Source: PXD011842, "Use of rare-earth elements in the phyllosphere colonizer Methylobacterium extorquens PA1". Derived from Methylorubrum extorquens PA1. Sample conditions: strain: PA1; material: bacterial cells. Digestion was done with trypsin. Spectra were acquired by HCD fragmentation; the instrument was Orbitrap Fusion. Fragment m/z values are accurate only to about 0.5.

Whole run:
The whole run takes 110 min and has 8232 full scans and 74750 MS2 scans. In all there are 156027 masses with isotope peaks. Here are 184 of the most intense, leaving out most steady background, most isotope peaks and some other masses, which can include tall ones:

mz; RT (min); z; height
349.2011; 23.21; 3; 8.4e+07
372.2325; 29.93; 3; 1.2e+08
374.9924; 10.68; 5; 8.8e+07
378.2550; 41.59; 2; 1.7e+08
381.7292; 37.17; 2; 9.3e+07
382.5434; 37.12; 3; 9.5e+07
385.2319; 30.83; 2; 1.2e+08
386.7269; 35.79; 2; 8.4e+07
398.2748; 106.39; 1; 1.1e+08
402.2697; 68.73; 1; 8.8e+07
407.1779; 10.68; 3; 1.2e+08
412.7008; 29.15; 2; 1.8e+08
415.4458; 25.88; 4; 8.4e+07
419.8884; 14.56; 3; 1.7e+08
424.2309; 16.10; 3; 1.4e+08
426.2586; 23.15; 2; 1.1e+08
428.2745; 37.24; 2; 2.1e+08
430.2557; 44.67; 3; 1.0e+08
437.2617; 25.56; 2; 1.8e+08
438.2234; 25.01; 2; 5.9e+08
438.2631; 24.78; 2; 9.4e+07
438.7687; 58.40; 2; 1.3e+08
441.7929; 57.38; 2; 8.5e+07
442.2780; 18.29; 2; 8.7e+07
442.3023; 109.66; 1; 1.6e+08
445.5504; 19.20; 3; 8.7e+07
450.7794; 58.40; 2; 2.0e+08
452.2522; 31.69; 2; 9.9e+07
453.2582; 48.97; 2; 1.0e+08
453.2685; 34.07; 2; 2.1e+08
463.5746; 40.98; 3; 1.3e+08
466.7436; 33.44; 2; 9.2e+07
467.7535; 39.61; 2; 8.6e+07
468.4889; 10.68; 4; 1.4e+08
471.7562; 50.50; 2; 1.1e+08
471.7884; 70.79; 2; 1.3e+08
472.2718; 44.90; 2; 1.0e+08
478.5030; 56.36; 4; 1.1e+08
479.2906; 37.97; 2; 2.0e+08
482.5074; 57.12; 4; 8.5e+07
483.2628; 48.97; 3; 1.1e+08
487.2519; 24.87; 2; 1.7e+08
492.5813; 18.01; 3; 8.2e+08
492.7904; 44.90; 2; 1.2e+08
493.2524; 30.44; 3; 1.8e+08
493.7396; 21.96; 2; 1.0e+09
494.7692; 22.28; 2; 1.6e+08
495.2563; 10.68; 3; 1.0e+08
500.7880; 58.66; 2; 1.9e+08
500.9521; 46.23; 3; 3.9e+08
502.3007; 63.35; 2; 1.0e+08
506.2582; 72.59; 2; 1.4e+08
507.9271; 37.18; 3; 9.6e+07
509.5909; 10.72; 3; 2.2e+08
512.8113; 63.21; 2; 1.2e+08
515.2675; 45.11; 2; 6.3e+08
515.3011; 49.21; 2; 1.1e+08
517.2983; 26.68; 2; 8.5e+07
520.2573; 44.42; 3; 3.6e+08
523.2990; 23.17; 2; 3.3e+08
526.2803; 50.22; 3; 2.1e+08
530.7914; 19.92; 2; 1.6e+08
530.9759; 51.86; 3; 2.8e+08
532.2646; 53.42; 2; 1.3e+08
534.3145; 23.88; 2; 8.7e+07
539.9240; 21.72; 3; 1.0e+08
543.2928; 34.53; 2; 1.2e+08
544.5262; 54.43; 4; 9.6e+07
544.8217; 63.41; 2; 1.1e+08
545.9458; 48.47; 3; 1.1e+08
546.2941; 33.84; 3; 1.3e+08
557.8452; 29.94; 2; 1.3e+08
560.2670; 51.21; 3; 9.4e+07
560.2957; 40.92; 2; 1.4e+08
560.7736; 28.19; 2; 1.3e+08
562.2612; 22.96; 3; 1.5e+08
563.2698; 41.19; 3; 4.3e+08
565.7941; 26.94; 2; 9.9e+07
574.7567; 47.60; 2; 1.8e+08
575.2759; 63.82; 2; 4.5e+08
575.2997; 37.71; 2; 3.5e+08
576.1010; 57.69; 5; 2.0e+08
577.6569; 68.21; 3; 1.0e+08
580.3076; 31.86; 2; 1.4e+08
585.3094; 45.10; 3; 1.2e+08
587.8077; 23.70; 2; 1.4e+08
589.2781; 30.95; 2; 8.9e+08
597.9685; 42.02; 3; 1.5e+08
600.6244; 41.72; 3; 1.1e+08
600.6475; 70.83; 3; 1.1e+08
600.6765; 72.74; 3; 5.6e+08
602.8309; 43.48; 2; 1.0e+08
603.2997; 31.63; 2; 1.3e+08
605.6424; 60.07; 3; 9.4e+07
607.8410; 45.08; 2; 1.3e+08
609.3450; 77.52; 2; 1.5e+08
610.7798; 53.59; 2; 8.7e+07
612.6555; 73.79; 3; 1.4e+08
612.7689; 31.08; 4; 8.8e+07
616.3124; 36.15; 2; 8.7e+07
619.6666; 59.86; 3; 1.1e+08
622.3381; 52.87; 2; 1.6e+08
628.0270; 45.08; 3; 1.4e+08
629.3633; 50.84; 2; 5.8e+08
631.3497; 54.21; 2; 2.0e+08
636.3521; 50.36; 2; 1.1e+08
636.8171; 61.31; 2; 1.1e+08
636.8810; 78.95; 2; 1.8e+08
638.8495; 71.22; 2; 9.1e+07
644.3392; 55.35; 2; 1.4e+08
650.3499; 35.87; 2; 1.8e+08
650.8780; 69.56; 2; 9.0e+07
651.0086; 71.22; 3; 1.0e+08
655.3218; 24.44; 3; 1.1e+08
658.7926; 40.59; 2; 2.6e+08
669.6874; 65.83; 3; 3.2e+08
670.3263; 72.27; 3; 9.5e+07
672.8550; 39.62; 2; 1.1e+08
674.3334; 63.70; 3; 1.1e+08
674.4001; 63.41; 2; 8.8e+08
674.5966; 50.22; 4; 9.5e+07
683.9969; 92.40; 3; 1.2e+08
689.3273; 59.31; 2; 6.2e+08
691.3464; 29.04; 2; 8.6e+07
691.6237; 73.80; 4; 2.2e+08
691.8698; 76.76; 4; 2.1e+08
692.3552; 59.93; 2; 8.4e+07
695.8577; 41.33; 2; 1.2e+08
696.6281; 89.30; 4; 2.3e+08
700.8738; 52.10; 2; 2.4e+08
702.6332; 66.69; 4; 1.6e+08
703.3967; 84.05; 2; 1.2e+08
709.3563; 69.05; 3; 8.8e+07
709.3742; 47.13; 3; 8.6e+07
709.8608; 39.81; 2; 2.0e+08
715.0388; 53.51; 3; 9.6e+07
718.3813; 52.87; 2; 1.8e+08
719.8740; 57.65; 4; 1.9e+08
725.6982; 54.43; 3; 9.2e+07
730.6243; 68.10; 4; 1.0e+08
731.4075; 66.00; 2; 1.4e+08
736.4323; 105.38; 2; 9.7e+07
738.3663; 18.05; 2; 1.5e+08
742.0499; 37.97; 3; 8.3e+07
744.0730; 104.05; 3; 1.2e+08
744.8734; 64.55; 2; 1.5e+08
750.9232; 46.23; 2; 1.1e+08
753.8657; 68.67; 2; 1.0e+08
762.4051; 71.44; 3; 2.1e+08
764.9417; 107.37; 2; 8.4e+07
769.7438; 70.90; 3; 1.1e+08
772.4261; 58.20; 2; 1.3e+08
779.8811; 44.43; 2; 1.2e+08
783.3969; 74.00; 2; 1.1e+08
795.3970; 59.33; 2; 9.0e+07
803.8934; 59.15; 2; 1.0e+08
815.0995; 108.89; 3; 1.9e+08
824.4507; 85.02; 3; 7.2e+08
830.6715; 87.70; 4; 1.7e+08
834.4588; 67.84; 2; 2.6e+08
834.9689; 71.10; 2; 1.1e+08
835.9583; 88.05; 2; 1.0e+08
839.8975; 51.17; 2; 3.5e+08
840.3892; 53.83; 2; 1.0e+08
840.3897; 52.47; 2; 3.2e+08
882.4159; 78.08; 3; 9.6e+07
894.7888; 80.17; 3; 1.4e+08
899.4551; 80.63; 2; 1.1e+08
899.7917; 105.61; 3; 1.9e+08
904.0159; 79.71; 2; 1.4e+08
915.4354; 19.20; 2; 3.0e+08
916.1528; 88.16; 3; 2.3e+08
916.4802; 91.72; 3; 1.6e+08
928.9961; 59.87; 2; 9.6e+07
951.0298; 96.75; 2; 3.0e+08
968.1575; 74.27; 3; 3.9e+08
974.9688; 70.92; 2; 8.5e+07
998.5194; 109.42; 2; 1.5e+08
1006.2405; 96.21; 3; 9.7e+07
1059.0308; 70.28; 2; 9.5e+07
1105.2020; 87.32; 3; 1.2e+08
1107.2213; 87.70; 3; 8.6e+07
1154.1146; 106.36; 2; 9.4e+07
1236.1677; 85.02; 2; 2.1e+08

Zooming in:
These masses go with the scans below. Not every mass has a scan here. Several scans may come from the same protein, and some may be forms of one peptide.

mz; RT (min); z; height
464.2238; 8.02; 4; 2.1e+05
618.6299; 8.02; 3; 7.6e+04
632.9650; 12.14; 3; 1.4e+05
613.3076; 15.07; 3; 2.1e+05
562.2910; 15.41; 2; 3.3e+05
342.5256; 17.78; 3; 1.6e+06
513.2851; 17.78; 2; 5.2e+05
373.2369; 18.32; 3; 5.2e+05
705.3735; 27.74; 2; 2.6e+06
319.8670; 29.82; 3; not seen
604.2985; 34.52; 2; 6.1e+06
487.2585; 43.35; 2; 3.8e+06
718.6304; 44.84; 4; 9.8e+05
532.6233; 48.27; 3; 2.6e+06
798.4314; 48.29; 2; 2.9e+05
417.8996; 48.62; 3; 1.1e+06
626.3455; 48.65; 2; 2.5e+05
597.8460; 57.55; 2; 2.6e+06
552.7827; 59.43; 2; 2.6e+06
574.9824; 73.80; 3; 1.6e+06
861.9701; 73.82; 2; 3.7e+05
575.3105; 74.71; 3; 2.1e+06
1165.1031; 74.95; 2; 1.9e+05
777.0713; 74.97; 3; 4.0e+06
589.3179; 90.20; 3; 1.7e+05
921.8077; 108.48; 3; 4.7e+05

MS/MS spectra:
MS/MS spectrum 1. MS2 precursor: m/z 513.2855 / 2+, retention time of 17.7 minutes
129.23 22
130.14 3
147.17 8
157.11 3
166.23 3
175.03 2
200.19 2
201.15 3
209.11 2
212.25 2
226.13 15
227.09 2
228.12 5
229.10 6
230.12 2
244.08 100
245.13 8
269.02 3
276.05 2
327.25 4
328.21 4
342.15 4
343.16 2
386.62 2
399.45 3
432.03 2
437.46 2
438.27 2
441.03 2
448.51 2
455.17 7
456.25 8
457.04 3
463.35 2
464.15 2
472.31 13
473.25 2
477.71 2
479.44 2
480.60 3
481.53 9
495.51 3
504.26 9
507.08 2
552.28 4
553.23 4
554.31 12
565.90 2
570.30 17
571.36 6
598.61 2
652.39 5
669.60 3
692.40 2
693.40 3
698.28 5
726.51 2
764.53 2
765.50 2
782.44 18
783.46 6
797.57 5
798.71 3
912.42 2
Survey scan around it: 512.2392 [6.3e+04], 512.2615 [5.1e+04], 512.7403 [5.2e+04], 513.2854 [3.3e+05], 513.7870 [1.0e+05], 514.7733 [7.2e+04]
Explained peaks:
244.08 y2
129.23 y1-18
782.44 b7
570.30 y5 or b5
226.13 y2-18
504.26 precursor-18^2+
456.25 y4 or b4
147.17 y1
783.46 b7 isotope
229.10 b2
328.21 b3
342.15 y3-17
201.15 a2
912.42 y8
Candidate: IDVKNPDPK
Probability: 0.99
From: DUF2147 domain-containing protein (BK022_00685, A0A1S1P976, Methylorubrum extorquens)

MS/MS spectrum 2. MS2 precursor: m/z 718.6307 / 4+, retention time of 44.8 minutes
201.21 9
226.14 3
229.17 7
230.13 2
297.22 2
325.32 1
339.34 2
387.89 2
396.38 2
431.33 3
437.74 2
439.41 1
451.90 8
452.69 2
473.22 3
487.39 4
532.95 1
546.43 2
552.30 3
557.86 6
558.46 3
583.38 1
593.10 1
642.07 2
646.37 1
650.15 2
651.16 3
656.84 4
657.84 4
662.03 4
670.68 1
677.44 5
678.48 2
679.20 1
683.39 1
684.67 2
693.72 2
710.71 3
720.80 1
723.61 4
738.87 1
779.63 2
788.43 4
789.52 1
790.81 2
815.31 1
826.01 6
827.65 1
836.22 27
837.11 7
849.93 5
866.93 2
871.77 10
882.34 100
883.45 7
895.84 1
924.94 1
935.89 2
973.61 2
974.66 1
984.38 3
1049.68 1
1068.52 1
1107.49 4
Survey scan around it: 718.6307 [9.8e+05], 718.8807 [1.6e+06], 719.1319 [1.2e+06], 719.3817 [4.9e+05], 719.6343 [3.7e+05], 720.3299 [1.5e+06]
Explained peaks:
836.22 y15^2+
871.77 y16^2+
201.21 a2
229.17 b2
826.01 y23^3+
723.61 y13^2+
431.33 y4
Candidate: VEPALRAPAPQAPQYRPAQGNLDAQGR
Probability: 0.99
From: Cell division protein FtsZ (ftsZ, A0AAX3WBU7, Methylorubrum extorquens)

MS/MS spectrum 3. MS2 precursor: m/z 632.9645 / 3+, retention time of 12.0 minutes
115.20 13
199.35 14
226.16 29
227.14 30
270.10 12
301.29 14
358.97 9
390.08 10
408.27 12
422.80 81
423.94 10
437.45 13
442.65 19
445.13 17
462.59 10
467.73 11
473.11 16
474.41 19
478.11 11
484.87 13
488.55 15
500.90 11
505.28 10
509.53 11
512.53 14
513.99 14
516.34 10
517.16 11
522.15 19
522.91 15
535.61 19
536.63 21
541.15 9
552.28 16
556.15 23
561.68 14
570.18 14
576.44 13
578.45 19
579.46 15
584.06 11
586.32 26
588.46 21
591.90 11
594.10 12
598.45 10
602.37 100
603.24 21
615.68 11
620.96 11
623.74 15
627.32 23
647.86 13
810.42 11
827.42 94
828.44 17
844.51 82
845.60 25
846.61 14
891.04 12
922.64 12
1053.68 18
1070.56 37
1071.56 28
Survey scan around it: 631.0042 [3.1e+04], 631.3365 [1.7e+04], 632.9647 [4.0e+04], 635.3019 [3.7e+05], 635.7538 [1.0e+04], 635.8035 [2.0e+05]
Explained peaks:
602.37 b5
827.42 b7
844.51 y7
422.80 y7^2+
1070.56 y9
1071.56 y9 isotope
845.60 y7 isotope
627.32 precursor-18^3+
603.24 b5 isotope
828.44 b7 isotope
810.42 b7-17
505.28 y4
Candidate: (carb)-SRGEEPQPEPNQDSKR
Probability: 0.30
From: Cell division protein FtsZ (ftsZ, A0AAX3WBU7, Methylorubrum extorquens), if the peptide is right

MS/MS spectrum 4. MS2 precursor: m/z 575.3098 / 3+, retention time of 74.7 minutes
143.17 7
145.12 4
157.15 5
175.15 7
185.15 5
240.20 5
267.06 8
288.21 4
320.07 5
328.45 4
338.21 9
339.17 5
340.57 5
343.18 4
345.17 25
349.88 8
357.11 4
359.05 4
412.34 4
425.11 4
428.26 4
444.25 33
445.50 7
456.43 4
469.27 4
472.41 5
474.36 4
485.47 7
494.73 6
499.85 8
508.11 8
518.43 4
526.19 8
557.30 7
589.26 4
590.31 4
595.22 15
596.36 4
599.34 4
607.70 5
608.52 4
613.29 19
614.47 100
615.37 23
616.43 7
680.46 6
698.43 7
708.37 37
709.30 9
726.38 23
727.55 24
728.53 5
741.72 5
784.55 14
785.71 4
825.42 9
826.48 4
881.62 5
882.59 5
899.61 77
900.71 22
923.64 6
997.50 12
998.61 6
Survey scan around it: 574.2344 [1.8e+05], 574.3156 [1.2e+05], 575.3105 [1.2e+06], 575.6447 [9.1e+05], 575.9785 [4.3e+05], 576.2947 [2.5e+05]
Explained peaks:
614.47 y6
899.61 y9
708.37 b7-18
444.25 y4
345.17 y3
727.55 y7
615.37 y6 isotope
726.38 b7
900.71 y9 isotope
613.29 b6
595.22 b6-18
784.55 y8
997.50 b10
709.30 b7-18 isotope
338.21 b3
825.42 b8
267.06 b2
526.19 b5
698.43 a7
175.15 y1
728.53 y7 isotope
157.15 y1-18
882.59 y9-17
785.71 y8 isotope
826.48 b8 isotope
469.27 b4
596.36 b6-18 isotope
288.21 y2
Candidate: EHAMGSIVN(deam)GLGLVGLR
Probability: 0.98
From: Transketolase (Mchl_4964, B7KTA9, Methylorubrum extorquens)

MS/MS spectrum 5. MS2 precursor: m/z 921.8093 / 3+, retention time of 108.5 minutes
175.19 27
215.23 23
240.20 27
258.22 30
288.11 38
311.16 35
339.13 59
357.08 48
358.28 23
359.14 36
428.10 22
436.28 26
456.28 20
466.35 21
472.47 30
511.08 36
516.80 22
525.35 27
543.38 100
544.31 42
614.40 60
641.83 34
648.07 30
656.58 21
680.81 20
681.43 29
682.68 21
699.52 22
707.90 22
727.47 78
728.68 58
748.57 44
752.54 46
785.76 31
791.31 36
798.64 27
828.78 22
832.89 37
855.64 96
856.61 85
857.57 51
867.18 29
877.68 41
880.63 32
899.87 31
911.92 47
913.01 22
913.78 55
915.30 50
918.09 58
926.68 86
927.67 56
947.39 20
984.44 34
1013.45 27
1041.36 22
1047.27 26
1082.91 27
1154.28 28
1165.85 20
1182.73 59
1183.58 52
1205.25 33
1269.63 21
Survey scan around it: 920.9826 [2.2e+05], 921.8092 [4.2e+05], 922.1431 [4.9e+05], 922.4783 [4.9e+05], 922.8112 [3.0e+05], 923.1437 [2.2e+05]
Explained peaks: none made
Candidate: unassigned

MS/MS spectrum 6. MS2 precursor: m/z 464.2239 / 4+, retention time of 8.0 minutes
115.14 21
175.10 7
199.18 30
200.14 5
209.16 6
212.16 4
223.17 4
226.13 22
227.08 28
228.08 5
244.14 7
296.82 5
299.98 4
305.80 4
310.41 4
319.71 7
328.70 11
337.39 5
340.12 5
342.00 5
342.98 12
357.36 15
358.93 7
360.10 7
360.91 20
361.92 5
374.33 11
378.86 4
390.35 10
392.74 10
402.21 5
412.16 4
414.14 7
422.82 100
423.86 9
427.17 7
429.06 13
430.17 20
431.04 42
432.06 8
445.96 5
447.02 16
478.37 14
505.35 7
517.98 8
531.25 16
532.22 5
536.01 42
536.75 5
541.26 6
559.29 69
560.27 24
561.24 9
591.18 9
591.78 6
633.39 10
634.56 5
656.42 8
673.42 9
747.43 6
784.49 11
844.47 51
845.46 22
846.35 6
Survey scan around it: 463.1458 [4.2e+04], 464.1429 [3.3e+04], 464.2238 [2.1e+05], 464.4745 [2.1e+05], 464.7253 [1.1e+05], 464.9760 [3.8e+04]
Explained peaks:
422.82 y7^2+
559.29 b5
844.47 y7
536.01 y9^2+
227.08 b2-17
560.27 b5 isotope
845.46 y7 isotope
226.13 b2-18
430.17 b4
531.25 a5
478.37 y8-18^2+
374.33 y6^2+
784.49 b7
328.70 b6^2+
392.74 b7^2+
390.35 y3
633.39 y5
656.42 b6
175.10 y1
505.35 y4
244.14 b2
541.26 b5-18
747.43 y6
402.21 a4
634.56 y5 isotope
Candidate: SRGEEPQPEPNQDSKR
Probability: 0.99
From: Cell division protein FtsZ (ftsZ, A0AAX3WBU7, Methylorubrum extorquens)

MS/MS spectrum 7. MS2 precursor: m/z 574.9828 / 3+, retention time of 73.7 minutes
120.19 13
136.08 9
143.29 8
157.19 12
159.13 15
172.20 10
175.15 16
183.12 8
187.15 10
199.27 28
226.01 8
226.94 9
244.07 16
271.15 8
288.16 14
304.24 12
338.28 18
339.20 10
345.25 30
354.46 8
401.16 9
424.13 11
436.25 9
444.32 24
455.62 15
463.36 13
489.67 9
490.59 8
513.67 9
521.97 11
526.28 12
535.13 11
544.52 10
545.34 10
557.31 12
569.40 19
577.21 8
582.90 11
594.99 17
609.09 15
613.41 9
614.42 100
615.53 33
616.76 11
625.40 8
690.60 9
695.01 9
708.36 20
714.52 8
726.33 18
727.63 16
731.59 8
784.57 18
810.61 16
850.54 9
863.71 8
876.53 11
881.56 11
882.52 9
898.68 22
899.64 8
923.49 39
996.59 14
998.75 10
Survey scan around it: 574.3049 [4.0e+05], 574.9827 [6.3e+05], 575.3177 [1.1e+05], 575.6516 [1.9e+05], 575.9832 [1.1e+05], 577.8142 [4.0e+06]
Relative to scan 4, this peptide measures about 0.98 Da lighter. Shared peaks include scan 4's b7, y1, y2, y3, y4, y6, y7 and y8.
Explained peaks:
614.42 y6
615.53 y6 isotope
345.25 y3
444.32 y4
898.68 y9
708.36 b7-18
784.57 y8
338.28 b3
726.33 b7
727.63 y7
175.15 y1
996.59 b10
288.16 y2
526.28 b5
557.31 y5
157.19 y1-18
881.56 y9-17
613.41 b6
899.64 y9 isotope
271.15 y2-17
Candidate: EHAMGSIVNGLGLVGLR
Probability: 0.99
From: Transketolase (Mchl_4964, B7KTA9, Methylorubrum extorquens)

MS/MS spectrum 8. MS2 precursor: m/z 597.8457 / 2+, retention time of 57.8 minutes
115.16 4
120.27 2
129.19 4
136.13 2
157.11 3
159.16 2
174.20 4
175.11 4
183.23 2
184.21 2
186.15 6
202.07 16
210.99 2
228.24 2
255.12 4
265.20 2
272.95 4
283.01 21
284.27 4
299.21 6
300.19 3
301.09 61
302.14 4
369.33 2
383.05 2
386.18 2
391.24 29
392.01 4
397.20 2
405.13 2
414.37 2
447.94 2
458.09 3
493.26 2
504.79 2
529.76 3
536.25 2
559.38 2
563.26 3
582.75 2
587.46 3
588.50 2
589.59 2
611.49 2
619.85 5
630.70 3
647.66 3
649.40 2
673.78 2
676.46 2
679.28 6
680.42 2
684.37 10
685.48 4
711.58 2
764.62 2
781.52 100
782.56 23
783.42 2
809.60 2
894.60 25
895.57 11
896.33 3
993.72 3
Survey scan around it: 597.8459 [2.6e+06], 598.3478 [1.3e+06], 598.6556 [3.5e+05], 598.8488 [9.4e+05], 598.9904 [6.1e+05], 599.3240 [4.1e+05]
Explained peaks:
781.52 y7
301.09 b3
391.24 y7^2+
894.60 y8
782.56 y7 isotope
283.01 b3-18
202.07 b2
895.57 y8 isotope
684.37 y6
174.20 a2
175.11 y1
685.48 y6 isotope
587.46 y5
993.72 y9
157.11 y1-18
184.21 b2-18
414.37 b4
397.20 b4-17
493.26 b5-18
Candidate: NSVLPPEVLAR
Probability: 0.99
From: Transketolase (Mchl_4964, B7KTA9, Methylorubrum extorquens)

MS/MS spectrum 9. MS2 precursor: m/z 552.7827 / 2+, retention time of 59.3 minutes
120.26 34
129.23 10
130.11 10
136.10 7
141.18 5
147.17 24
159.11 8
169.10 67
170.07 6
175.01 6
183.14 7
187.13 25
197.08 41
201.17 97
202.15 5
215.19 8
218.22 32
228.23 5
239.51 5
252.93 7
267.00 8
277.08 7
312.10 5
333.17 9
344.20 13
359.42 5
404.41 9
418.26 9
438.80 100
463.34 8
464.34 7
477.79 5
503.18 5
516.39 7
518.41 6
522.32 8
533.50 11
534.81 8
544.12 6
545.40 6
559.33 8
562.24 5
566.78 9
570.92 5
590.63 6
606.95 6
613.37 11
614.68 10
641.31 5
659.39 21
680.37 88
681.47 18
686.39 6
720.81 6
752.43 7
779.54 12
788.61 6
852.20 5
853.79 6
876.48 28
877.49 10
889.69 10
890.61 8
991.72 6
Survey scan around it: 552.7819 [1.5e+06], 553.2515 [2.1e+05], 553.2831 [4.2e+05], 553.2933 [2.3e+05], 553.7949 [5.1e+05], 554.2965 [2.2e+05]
Explained peaks:
438.80 y8^2+
201.17 a2
680.37 y6
120.26 imm(F)
218.22 y2
876.48 y8
147.17 y1
681.47 y6 isotope
779.54 y7
533.50 y5
130.11 y1-17
129.23 y1-18
877.49 y8 isotope
333.17 y3
404.41 y4
Candidate: DIPVFEADAK
Probability: 0.99
From: Transketolase (Mchl_4964, B7KTA9, Methylorubrum extorquens)

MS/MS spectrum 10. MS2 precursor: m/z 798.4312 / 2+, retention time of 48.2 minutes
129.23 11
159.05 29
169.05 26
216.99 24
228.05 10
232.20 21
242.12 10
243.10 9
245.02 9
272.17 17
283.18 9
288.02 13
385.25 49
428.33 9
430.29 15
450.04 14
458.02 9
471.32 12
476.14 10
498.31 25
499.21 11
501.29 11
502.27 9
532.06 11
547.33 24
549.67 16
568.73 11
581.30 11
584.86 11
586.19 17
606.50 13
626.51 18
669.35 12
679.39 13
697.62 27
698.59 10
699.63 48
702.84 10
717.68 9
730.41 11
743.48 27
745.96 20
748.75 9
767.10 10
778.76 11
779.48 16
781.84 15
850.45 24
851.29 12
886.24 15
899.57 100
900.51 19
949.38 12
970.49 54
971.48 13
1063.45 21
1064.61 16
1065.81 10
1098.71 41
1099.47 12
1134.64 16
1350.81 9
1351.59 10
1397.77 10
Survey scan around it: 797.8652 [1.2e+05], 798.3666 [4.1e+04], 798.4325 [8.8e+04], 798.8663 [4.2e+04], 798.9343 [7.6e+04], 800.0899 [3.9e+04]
Explained peaks:
899.57 y9
970.49 y10
385.25 b3
699.63 y13^2+
1098.71 y11
159.05 imm(W)
697.62 b6
498.31 b4
900.51 y9 isotope
626.51 b5
586.19 y6
272.17 y2
971.48 y10 isotope
606.50 y12^2+
679.39 b6-18
471.32 y5
669.35 a6
499.21 b4 isotope
698.59 b6 isotope
1397.77 y13
Candidate: VVWLKAPTDDAGAPR
Probability: 0.99
From: DUF2147 domain-containing protein (BK022_00685, A0A1S1P976, Methylorubrum extorquens)

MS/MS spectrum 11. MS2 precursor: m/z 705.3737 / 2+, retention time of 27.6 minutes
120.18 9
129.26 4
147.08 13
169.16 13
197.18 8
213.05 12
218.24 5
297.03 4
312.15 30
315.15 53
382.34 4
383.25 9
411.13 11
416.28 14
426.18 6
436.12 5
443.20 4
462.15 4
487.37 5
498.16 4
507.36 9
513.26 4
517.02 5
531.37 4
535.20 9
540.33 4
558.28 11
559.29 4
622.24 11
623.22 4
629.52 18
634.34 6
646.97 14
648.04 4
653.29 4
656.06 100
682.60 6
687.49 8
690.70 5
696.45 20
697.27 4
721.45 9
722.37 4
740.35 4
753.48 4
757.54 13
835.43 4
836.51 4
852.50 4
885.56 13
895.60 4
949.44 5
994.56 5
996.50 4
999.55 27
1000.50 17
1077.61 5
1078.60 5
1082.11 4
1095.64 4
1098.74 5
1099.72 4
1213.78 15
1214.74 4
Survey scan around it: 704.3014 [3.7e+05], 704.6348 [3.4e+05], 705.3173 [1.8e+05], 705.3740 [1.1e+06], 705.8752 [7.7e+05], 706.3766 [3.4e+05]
Explained peaks:
656.06 y13^2+
315.15 y3
312.15 b3
999.55 y10
696.45 precursor-18^2+
629.52 y7
1000.50 y10 isotope
1213.78 y12
646.97 y13-18^2+
416.28 y4
757.54 y8
169.16 a2
885.56 y9
147.08 y1
411.13 b4
558.28 y6
383.25 a4
507.36 b5-18
197.18 b2
1078.60 b11-17
1077.61 b11-18
994.56 b10
218.24 y2
1098.74 y11
487.37 y5
129.26 y1-18
852.50 b8
1214.74 y12 isotope
835.43 b8-17
559.29 y6 isotope
653.29 b6
540.33 y6-18
740.35 y8-17
753.48 a7
1095.64 b11
Candidate: VPDVNQQAAATPAK
Probability: 0.99
From: DUF2147 domain-containing protein (BK022_00685, A0A1S1P976, Methylorubrum extorquens)

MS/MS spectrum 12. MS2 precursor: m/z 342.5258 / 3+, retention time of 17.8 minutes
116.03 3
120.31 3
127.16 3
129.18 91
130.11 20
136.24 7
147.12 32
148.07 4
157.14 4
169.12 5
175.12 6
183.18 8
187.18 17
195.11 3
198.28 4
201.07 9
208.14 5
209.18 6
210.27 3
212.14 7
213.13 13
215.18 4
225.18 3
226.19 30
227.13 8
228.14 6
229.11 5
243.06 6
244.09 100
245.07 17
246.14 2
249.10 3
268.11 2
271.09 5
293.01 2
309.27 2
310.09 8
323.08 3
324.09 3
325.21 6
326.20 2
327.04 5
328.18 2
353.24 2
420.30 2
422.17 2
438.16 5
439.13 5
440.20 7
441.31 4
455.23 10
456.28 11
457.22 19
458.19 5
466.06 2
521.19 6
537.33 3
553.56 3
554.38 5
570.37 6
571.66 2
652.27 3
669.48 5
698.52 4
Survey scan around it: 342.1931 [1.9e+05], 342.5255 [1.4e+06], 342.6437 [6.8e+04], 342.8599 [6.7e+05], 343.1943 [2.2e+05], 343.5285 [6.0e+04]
Explained peaks:
244.09 y2
129.18 y1-18
147.12 y1
226.19 y2-18
457.22 y8^2+
456.28 y4 or b4
201.07 a2
Candidate: IDVKNPDPK
Probability: 0.99
From: DUF2147 domain-containing protein (BK022_00685, A0A1S1P976, Methylorubrum extorquens)

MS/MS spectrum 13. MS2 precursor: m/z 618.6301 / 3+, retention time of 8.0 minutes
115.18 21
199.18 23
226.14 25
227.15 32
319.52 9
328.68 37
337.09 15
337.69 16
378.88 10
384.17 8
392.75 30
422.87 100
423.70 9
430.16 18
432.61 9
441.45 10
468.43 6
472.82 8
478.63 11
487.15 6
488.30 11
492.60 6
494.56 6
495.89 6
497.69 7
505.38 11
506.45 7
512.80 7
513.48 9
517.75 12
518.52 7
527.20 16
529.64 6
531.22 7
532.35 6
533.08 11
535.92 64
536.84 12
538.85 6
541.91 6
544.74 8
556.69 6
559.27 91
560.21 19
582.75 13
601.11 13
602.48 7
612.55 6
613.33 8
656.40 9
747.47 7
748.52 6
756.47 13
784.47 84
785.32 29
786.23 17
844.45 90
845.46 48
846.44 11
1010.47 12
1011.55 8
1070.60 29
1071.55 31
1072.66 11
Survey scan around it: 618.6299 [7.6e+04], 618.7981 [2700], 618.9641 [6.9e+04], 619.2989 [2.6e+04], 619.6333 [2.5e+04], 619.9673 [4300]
The same neutral mass as scan 6, at another charge and at about the same time. Shared peaks include scan 6's b6^2+, b7, b7^2+, y4, y6, y7, y7^2+ and y9^2+.
Explained peaks:
422.87 y7^2+
559.27 b5
844.45 y7
784.47 b7
535.92 y9^2+
845.46 y7 isotope
328.68 b6^2+
227.15 b2-17
392.75 b7^2+
785.32 b7 isotope
1070.60 y9
226.14 b2-18
560.21 b5 isotope
430.16 b4
756.47 a7
1010.47 b9
488.30 y4-17
505.38 y4
441.45 b8^2+
656.40 b6
1011.55 b9 isotope
531.22 a5
602.48 b11-18^2+
747.47 y6
Candidate: SRGEEPQPEPNQDSKR
Probability: 0.99
From: Cell division protein FtsZ (ftsZ, A0AAX3WBU7, Methylorubrum extorquens)

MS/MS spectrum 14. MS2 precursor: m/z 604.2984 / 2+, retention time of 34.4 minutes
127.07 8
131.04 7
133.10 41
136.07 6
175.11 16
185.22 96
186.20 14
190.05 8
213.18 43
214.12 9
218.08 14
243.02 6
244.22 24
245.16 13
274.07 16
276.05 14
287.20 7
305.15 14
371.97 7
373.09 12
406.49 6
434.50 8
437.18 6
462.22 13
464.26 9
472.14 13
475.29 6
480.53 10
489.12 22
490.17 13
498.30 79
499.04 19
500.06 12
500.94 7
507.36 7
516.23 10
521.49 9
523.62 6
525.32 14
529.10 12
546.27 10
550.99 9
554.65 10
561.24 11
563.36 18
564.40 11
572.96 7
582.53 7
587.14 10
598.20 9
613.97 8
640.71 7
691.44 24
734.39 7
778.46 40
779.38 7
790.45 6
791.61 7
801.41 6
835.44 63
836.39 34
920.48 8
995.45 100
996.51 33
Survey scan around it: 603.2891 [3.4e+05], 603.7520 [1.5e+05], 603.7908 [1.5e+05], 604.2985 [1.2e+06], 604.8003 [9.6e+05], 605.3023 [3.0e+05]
Explained peaks:
995.45 y8
185.22 a2
498.30 y8^2+
835.44 y7
213.18 b2
778.46 y6
836.39 y7 isotope
996.51 y8 isotope
691.44 y5
563.36 y4
175.11 y1
276.05 y2
462.22 y3
373.09 b3
546.27 y4-17
779.38 y6 isotope
Candidate: VLC(cam)GSQTWTR
Probability: 0.99
From: DUF2147 domain-containing protein (BK022_00685, A0A1S1P976, Methylorubrum extorquens)

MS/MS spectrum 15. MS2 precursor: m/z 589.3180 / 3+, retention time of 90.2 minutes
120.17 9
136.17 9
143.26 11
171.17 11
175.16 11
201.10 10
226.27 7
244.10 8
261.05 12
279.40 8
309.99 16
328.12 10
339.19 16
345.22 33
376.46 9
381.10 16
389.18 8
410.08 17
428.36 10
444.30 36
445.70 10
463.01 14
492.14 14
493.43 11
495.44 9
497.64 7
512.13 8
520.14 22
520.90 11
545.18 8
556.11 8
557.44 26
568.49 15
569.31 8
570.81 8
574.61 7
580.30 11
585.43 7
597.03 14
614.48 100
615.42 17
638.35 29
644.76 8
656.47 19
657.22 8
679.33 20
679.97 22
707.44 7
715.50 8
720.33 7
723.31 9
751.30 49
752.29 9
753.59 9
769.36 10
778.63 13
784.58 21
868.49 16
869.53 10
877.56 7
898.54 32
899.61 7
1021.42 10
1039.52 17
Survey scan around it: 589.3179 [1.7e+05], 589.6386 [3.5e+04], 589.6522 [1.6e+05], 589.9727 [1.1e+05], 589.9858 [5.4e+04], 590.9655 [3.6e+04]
Relative to scan 7, the neutral mass is about 43.01 Da heavier. Recurring here: that scan's y1, y3, y4, y5, y6, y8 and y9. Moved by the same mass: that scan's b3 to 381.10, b5 to 569.31, b7 to 769.36, b10 to 1039.52.
Explained peaks:
614.48 y6
751.30 b7-18
444.30 y4
345.22 y3
898.54 y9
638.35 b6-18
557.44 y5
520.14 b10^2+
784.58 y8
1039.52 b10
615.42 y6 isotope
381.10 b3
868.49 b8
175.16 y1
769.36 b7
869.53 b8 isotope
752.29 b7-18 isotope
279.40 y5^2+
569.31 b5
556.11 y11^2+
512.13 b4
899.61 y9 isotope
Candidate: (carb)-EHAMGSIVNGLGLVGLR
Probability: 0.75
From: Transketolase (Mchl_4964, B7KTA9, Methylorubrum extorquens), if the peptide is right

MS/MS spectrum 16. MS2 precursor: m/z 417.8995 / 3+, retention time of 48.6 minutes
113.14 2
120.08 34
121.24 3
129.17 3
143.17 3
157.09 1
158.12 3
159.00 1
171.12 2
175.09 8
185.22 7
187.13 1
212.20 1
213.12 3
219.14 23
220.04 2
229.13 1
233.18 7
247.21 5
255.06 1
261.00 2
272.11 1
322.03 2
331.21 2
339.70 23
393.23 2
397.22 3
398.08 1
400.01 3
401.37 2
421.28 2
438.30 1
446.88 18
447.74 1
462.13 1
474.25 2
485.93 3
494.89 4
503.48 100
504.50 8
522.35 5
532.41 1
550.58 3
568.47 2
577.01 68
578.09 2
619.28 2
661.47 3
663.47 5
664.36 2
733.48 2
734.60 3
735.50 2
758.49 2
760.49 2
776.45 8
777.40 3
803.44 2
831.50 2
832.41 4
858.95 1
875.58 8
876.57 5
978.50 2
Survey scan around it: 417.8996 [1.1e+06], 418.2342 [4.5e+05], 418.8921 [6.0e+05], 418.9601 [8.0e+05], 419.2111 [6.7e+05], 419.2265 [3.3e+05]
Explained peaks:
503.48 y8^2+
577.01 y9^2+
120.08 imm(F)
339.70 y5^2+
219.14 a2
446.88 y7^2+
875.58 y7-17
175.09 y1
776.45 y6-17
876.57 y7-17 isotope
247.21 b2
522.35 y4
397.22 y6^2+
777.40 y6-17 isotope
158.12 y1-17
393.23 y3
Candidate: VFIVDREFAR
Probability: 0.99
From: 3-methylmercaptopropionyl-CoA ligase (Mchl_4540, B7KP64, Methylorubrum extorquens)

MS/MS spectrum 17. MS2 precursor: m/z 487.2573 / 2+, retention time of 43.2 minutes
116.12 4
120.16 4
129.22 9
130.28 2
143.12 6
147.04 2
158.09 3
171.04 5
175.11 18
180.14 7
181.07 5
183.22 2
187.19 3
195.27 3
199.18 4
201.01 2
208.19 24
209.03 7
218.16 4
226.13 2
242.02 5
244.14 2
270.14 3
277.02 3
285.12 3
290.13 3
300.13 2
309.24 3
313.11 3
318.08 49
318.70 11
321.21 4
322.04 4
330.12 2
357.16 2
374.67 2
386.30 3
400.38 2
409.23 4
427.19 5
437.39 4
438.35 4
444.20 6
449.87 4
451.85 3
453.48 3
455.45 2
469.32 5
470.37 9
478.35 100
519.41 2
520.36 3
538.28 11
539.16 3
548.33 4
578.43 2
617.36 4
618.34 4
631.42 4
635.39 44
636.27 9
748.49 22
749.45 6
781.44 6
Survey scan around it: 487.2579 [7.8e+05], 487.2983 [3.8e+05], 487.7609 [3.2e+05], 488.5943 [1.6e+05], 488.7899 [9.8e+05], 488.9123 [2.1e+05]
Explained peaks:
478.35 precursor-18^2+
318.08 y5^2+
635.39 y5
208.19 b2-18
748.49 y6
175.11 y1
538.28 y4
636.27 y5 isotope
749.45 y6 isotope
781.44 b7-18
617.36 y5-18
120.16 imm(F)
437.39 y3
321.21 b3-18
539.16 y4 isotope
290.13 y2
158.09 y1-17
519.41 b5-18
226.13 b2
Candidate: QPLPTFDR
Probability: 0.99
From: Transketolase (Mchl_4964, B7KTA9, Methylorubrum extorquens)

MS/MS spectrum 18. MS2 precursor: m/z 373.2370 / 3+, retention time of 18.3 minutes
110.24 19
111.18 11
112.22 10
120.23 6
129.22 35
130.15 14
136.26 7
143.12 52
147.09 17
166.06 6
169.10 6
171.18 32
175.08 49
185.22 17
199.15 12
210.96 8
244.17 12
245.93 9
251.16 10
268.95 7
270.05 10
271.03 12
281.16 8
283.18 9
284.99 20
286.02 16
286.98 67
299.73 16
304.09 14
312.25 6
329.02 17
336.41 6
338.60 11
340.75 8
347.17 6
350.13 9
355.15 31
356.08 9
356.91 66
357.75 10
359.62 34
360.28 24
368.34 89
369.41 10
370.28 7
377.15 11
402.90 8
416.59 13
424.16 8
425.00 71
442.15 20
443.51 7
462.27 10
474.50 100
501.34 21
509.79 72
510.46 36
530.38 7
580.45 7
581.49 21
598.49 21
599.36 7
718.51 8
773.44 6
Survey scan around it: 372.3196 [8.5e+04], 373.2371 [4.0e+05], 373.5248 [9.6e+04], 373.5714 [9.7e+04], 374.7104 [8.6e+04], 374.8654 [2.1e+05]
Explained peaks:
474.50 y8^2+
368.34 y6^2+
509.79 y9^2+
425.00 y7^2+
143.12 a2
175.08 y1
171.18 b2
598.49 y5
110.24 imm(H)
299.73 y5^2+
270.05 b3
599.36 y5 isotope
Candidate: VAVIHGPLRR
Probability: 0.99
From: 3-methylmercaptopropionyl-CoA ligase (Mchl_4540, B7KP64, Methylorubrum extorquens)

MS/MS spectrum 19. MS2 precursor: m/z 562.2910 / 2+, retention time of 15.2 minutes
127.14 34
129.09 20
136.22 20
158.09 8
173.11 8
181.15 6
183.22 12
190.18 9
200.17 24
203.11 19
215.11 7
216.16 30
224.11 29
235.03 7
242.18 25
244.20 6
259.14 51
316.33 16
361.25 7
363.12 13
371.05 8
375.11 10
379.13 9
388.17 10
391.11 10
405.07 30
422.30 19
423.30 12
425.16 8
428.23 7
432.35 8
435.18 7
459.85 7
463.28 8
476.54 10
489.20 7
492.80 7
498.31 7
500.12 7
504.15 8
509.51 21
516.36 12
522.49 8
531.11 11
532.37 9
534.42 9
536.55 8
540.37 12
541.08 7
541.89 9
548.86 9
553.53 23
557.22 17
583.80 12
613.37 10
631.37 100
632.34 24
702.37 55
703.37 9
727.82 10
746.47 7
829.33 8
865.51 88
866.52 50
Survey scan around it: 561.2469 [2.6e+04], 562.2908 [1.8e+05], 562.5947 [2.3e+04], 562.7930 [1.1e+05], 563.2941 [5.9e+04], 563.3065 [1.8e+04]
Explained peaks:
631.37 y7
865.51 y9
702.37 y8
259.14 b2
866.52 y9 isotope
242.18 b2-17
200.17 y2-18
632.34 y7 isotope
553.53 precursor-18^2+
136.22 imm(Y)
129.09 y1-18
422.30 b3
316.33 y7^2+
613.37 y7-18
703.37 y8 isotope
534.42 y6
463.28 y5
Candidate: SK(carb)YAPASGTAK
Probability: 0.50
Runners-up: (carb)-SKYAPASGTAK (0.40)
The fragments leave the site open.
From: Transketolase (Mchl_4964, B7KTA9, Methylorubrum extorquens)

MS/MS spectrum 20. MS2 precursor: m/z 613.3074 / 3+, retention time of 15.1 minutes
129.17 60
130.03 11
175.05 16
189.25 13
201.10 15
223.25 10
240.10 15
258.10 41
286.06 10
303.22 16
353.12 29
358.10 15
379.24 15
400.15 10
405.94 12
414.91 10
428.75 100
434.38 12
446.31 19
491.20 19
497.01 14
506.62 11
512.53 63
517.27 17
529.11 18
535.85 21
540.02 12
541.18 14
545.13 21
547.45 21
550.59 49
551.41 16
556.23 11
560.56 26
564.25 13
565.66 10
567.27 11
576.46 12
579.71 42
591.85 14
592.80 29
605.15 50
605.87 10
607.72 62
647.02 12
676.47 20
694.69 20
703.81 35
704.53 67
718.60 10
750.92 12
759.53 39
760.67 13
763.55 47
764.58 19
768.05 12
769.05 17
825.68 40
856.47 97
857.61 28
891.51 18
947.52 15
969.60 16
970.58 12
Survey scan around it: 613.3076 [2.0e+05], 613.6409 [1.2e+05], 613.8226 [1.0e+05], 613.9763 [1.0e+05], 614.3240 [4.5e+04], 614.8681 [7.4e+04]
Explained peaks:
512.53 y15^3+
607.72 precursor-18^3+
763.55 y6
579.71 y17^3+
825.68 y16^2+
703.81 y14^2+
547.45 y4
676.47 y5
764.58 y6 isotope
891.51 y7
303.22 y2
175.05 y1
947.52 b11
497.01 y8^2+
189.25 b2
434.38 y3
768.05 y15^2+
718.60 b8
Candidate: TSDKGGTAGATKSELMQR
Probability: 0.99
From: Uncharacterized protein (TK0001_0839, A0A2N9AJB9, Methylorubrum extorquens)

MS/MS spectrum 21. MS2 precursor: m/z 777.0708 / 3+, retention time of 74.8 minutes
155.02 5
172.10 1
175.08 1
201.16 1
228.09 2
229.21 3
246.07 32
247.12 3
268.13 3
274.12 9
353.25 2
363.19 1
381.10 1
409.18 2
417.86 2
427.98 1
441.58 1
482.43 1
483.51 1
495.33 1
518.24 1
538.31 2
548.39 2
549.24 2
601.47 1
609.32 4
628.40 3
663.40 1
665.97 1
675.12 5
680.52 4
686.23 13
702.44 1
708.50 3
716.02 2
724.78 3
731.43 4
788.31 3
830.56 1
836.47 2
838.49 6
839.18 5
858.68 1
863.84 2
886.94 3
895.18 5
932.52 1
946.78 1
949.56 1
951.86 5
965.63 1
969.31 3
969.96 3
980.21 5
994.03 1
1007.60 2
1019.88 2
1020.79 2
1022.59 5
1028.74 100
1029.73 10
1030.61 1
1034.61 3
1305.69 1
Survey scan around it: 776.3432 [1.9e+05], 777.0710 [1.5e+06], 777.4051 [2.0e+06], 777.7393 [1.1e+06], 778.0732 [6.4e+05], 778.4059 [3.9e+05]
Explained peaks:
1028.74 y19^2+
246.07 a2
686.23 y19^3+
274.12 b2
838.49 y15^2+
980.21 y18^2+
895.18 y16^2+
1022.59 y9
731.43 y13^2+
609.32 y5
788.31 y14^2+
708.50 y6
Candidate: C(cam)IPGLLTLRPADANEVAEAYR
Probability: 0.99
From: Transketolase (Mchl_4964, B7KTA9, Methylorubrum extorquens)

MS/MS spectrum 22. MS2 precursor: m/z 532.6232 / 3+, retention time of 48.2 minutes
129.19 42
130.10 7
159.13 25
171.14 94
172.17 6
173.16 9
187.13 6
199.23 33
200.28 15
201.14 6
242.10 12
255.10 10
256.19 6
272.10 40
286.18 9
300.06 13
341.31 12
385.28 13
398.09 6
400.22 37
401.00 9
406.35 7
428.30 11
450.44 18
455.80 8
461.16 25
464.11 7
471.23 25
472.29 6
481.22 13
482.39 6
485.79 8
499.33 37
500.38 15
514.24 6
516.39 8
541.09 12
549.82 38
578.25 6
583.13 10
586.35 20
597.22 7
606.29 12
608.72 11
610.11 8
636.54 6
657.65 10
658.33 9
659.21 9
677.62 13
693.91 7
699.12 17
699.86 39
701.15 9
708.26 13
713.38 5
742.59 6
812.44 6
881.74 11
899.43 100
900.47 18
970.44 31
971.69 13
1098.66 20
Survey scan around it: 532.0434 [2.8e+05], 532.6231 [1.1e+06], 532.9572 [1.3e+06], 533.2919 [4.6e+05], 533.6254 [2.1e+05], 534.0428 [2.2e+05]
Same neutral mass as scan 10, at another charge and at about the same time. Shared peaks include scan 10's y2, y5, y6, y9, y10, y11, y12^2+ and y13^2+.
Explained peaks:
899.43 y9
171.14 a2
272.10 y2
699.86 y13^2+
549.82 y11^2+
400.22 y4
199.23 b2
970.44 y10
159.13 imm(W)
471.23 y5
586.35 y6
1098.66 y11
900.47 y9 isotope
450.44 y9^2+
385.28 b3
606.29 y12^2+
255.10 y2-17
485.79 y10^2+
472.29 y5 isotope
Candidate: VVWLKAPTDDAGAPR
Probability: 0.99
From: DUF2147 domain-containing protein (BK022_00685, A0A1S1P976, Methylorubrum extorquens)

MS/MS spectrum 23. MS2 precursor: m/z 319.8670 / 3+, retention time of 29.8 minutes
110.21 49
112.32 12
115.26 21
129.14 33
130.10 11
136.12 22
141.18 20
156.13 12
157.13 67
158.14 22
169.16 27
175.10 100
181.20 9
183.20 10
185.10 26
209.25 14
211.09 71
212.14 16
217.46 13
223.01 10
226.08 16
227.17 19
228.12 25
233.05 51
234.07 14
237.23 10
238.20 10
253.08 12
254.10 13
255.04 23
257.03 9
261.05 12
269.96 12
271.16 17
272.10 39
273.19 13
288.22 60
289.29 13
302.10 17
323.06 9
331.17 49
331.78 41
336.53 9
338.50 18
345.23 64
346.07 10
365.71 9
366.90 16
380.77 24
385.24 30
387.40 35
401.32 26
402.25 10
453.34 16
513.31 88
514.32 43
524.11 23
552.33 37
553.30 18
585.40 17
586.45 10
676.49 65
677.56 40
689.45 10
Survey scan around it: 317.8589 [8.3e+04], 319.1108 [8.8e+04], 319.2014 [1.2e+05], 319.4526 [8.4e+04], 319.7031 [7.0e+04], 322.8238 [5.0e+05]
Explained peaks:
175.10 y1
513.31 y4
157.13 a2 or y1-18
676.49 y5
272.10 y2
387.40 y6^2+
385.24 y3
185.10 b2
136.12 imm(Y)
254.10 y2-18 or a3
223.01 b4^2+
Candidate: LAPYKLPR
Probability: 0.90
From: 3-methylmercaptopropionyl-CoA ligase (Mchl_4540, B7KP64, Methylorubrum extorquens)

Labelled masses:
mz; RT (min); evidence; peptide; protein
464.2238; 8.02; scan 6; SRGEEPQPEPNQDSKR; ftsZ
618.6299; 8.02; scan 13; SRGEEPQPEPNQDSKR; ftsZ
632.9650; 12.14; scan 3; (carb)-SRGEEPQPEPNQDSKR (only a guess); ftsZ, if the peptide is right
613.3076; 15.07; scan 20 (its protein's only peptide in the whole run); TSDKGGTAGATKSELMQR; Uncharacterized protein (A0A2N9AJB9) (rests on one peptide)
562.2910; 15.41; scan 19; SK(carb)YAPASGTAK (site uncertain); Transketolase (B7KTA9)
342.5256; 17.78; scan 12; IDVKNPDPK; DUF2147 domain-containing protein (A0A1S1P976)
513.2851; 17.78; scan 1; IDVKNPDPK; DUF2147 domain-containing protein (A0A1S1P976)
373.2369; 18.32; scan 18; VAVIHGPLRR; 3-methylmercaptopropionyl-CoA ligase (B7KP64)
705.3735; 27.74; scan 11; VPDVNQQAAATPAK; DUF2147 domain-containing protein (A0A1S1P976)
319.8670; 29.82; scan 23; LAPYKLPR; 3-methylmercaptopropionyl-CoA ligase (B7KP64)
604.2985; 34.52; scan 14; VLC(cam)GSQTWTR; DUF2147 domain-containing protein (A0A1S1P976)
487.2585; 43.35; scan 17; QPLPTFDR; Transketolase (B7KTA9)
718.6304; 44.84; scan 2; VEPALRAPAPQAPQYRPAQGNLDAQGR; ftsZ
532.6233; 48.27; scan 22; VVWLKAPTDDAGAPR; DUF2147 domain-containing protein (A0A1S1P976)
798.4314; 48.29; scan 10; VVWLKAPTDDAGAPR; DUF2147 domain-containing protein (A0A1S1P976)
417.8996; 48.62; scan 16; VFIVDREFAR; 3-methylmercaptopropionyl-CoA ligase (B7KP64)
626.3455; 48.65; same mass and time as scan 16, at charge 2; VFIVDREFAR; 3-methylmercaptopropionyl-CoA ligase (B7KP64)
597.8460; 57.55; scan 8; NSVLPPEVLAR; Transketolase (B7KTA9)
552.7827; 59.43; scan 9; DIPVFEADAK; Transketolase (B7KTA9)
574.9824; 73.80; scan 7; EHAMGSIVNGLGLVGLR; Transketolase (B7KTA9)
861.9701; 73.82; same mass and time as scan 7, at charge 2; EHAMGSIVNGLGLVGLR; Transketolase (B7KTA9)
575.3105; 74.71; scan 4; EHAMGSIVN(deam)GLGLVGLR; Transketolase (B7KTA9)
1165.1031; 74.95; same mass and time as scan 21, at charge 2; C(cam)IPGLLTLRPADANEVAEAYR; Transketolase (B7KTA9)
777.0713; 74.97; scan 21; C(cam)IPGLLTLRPADANEVAEAYR; Transketolase (B7KTA9)
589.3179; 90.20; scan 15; (carb)-EHAMGSIVNGLGLVGLR (uncertain); Transketolase (B7KTA9), if the peptide is right
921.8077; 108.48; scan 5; unknown; -

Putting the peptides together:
- Scans 1, 10, 11, 12, 14 and 22: 4 peptides of DUF2147 domain-containing protein (BK022_00685, A0A1S1P976, Methylorubrum extorquens). These scans cover residues 52-75 and 131-154 of its 170 residues.
- Scans 2, 6 and 13: 2 peptides of Cell division protein FtsZ (ftsZ, A0AAX3WBU7, Methylorubrum extorquens). These scans cover residues 481-496 and 536-562 of its 585 residues. Scan 3 may belong here too.
- Scans 4, 7, 8, 9, 17, 19 and 21: 6 peptides of Transketolase (Mchl_4964, B7KTA9, Methylorubrum extorquens). These scans cover residues 364-373, 434-450, 506-526, 543-561 and 621-631 of its 691 residues. Scan 15 may belong here too.
- Scans 16, 18 and 23: 3 peptides of 3-methylmercaptopropionyl-CoA ligase (Mchl_4540, B7KP64, Methylorubrum extorquens). These scans cover residues 38-47, 121-130 and 509-516 of its 543 residues.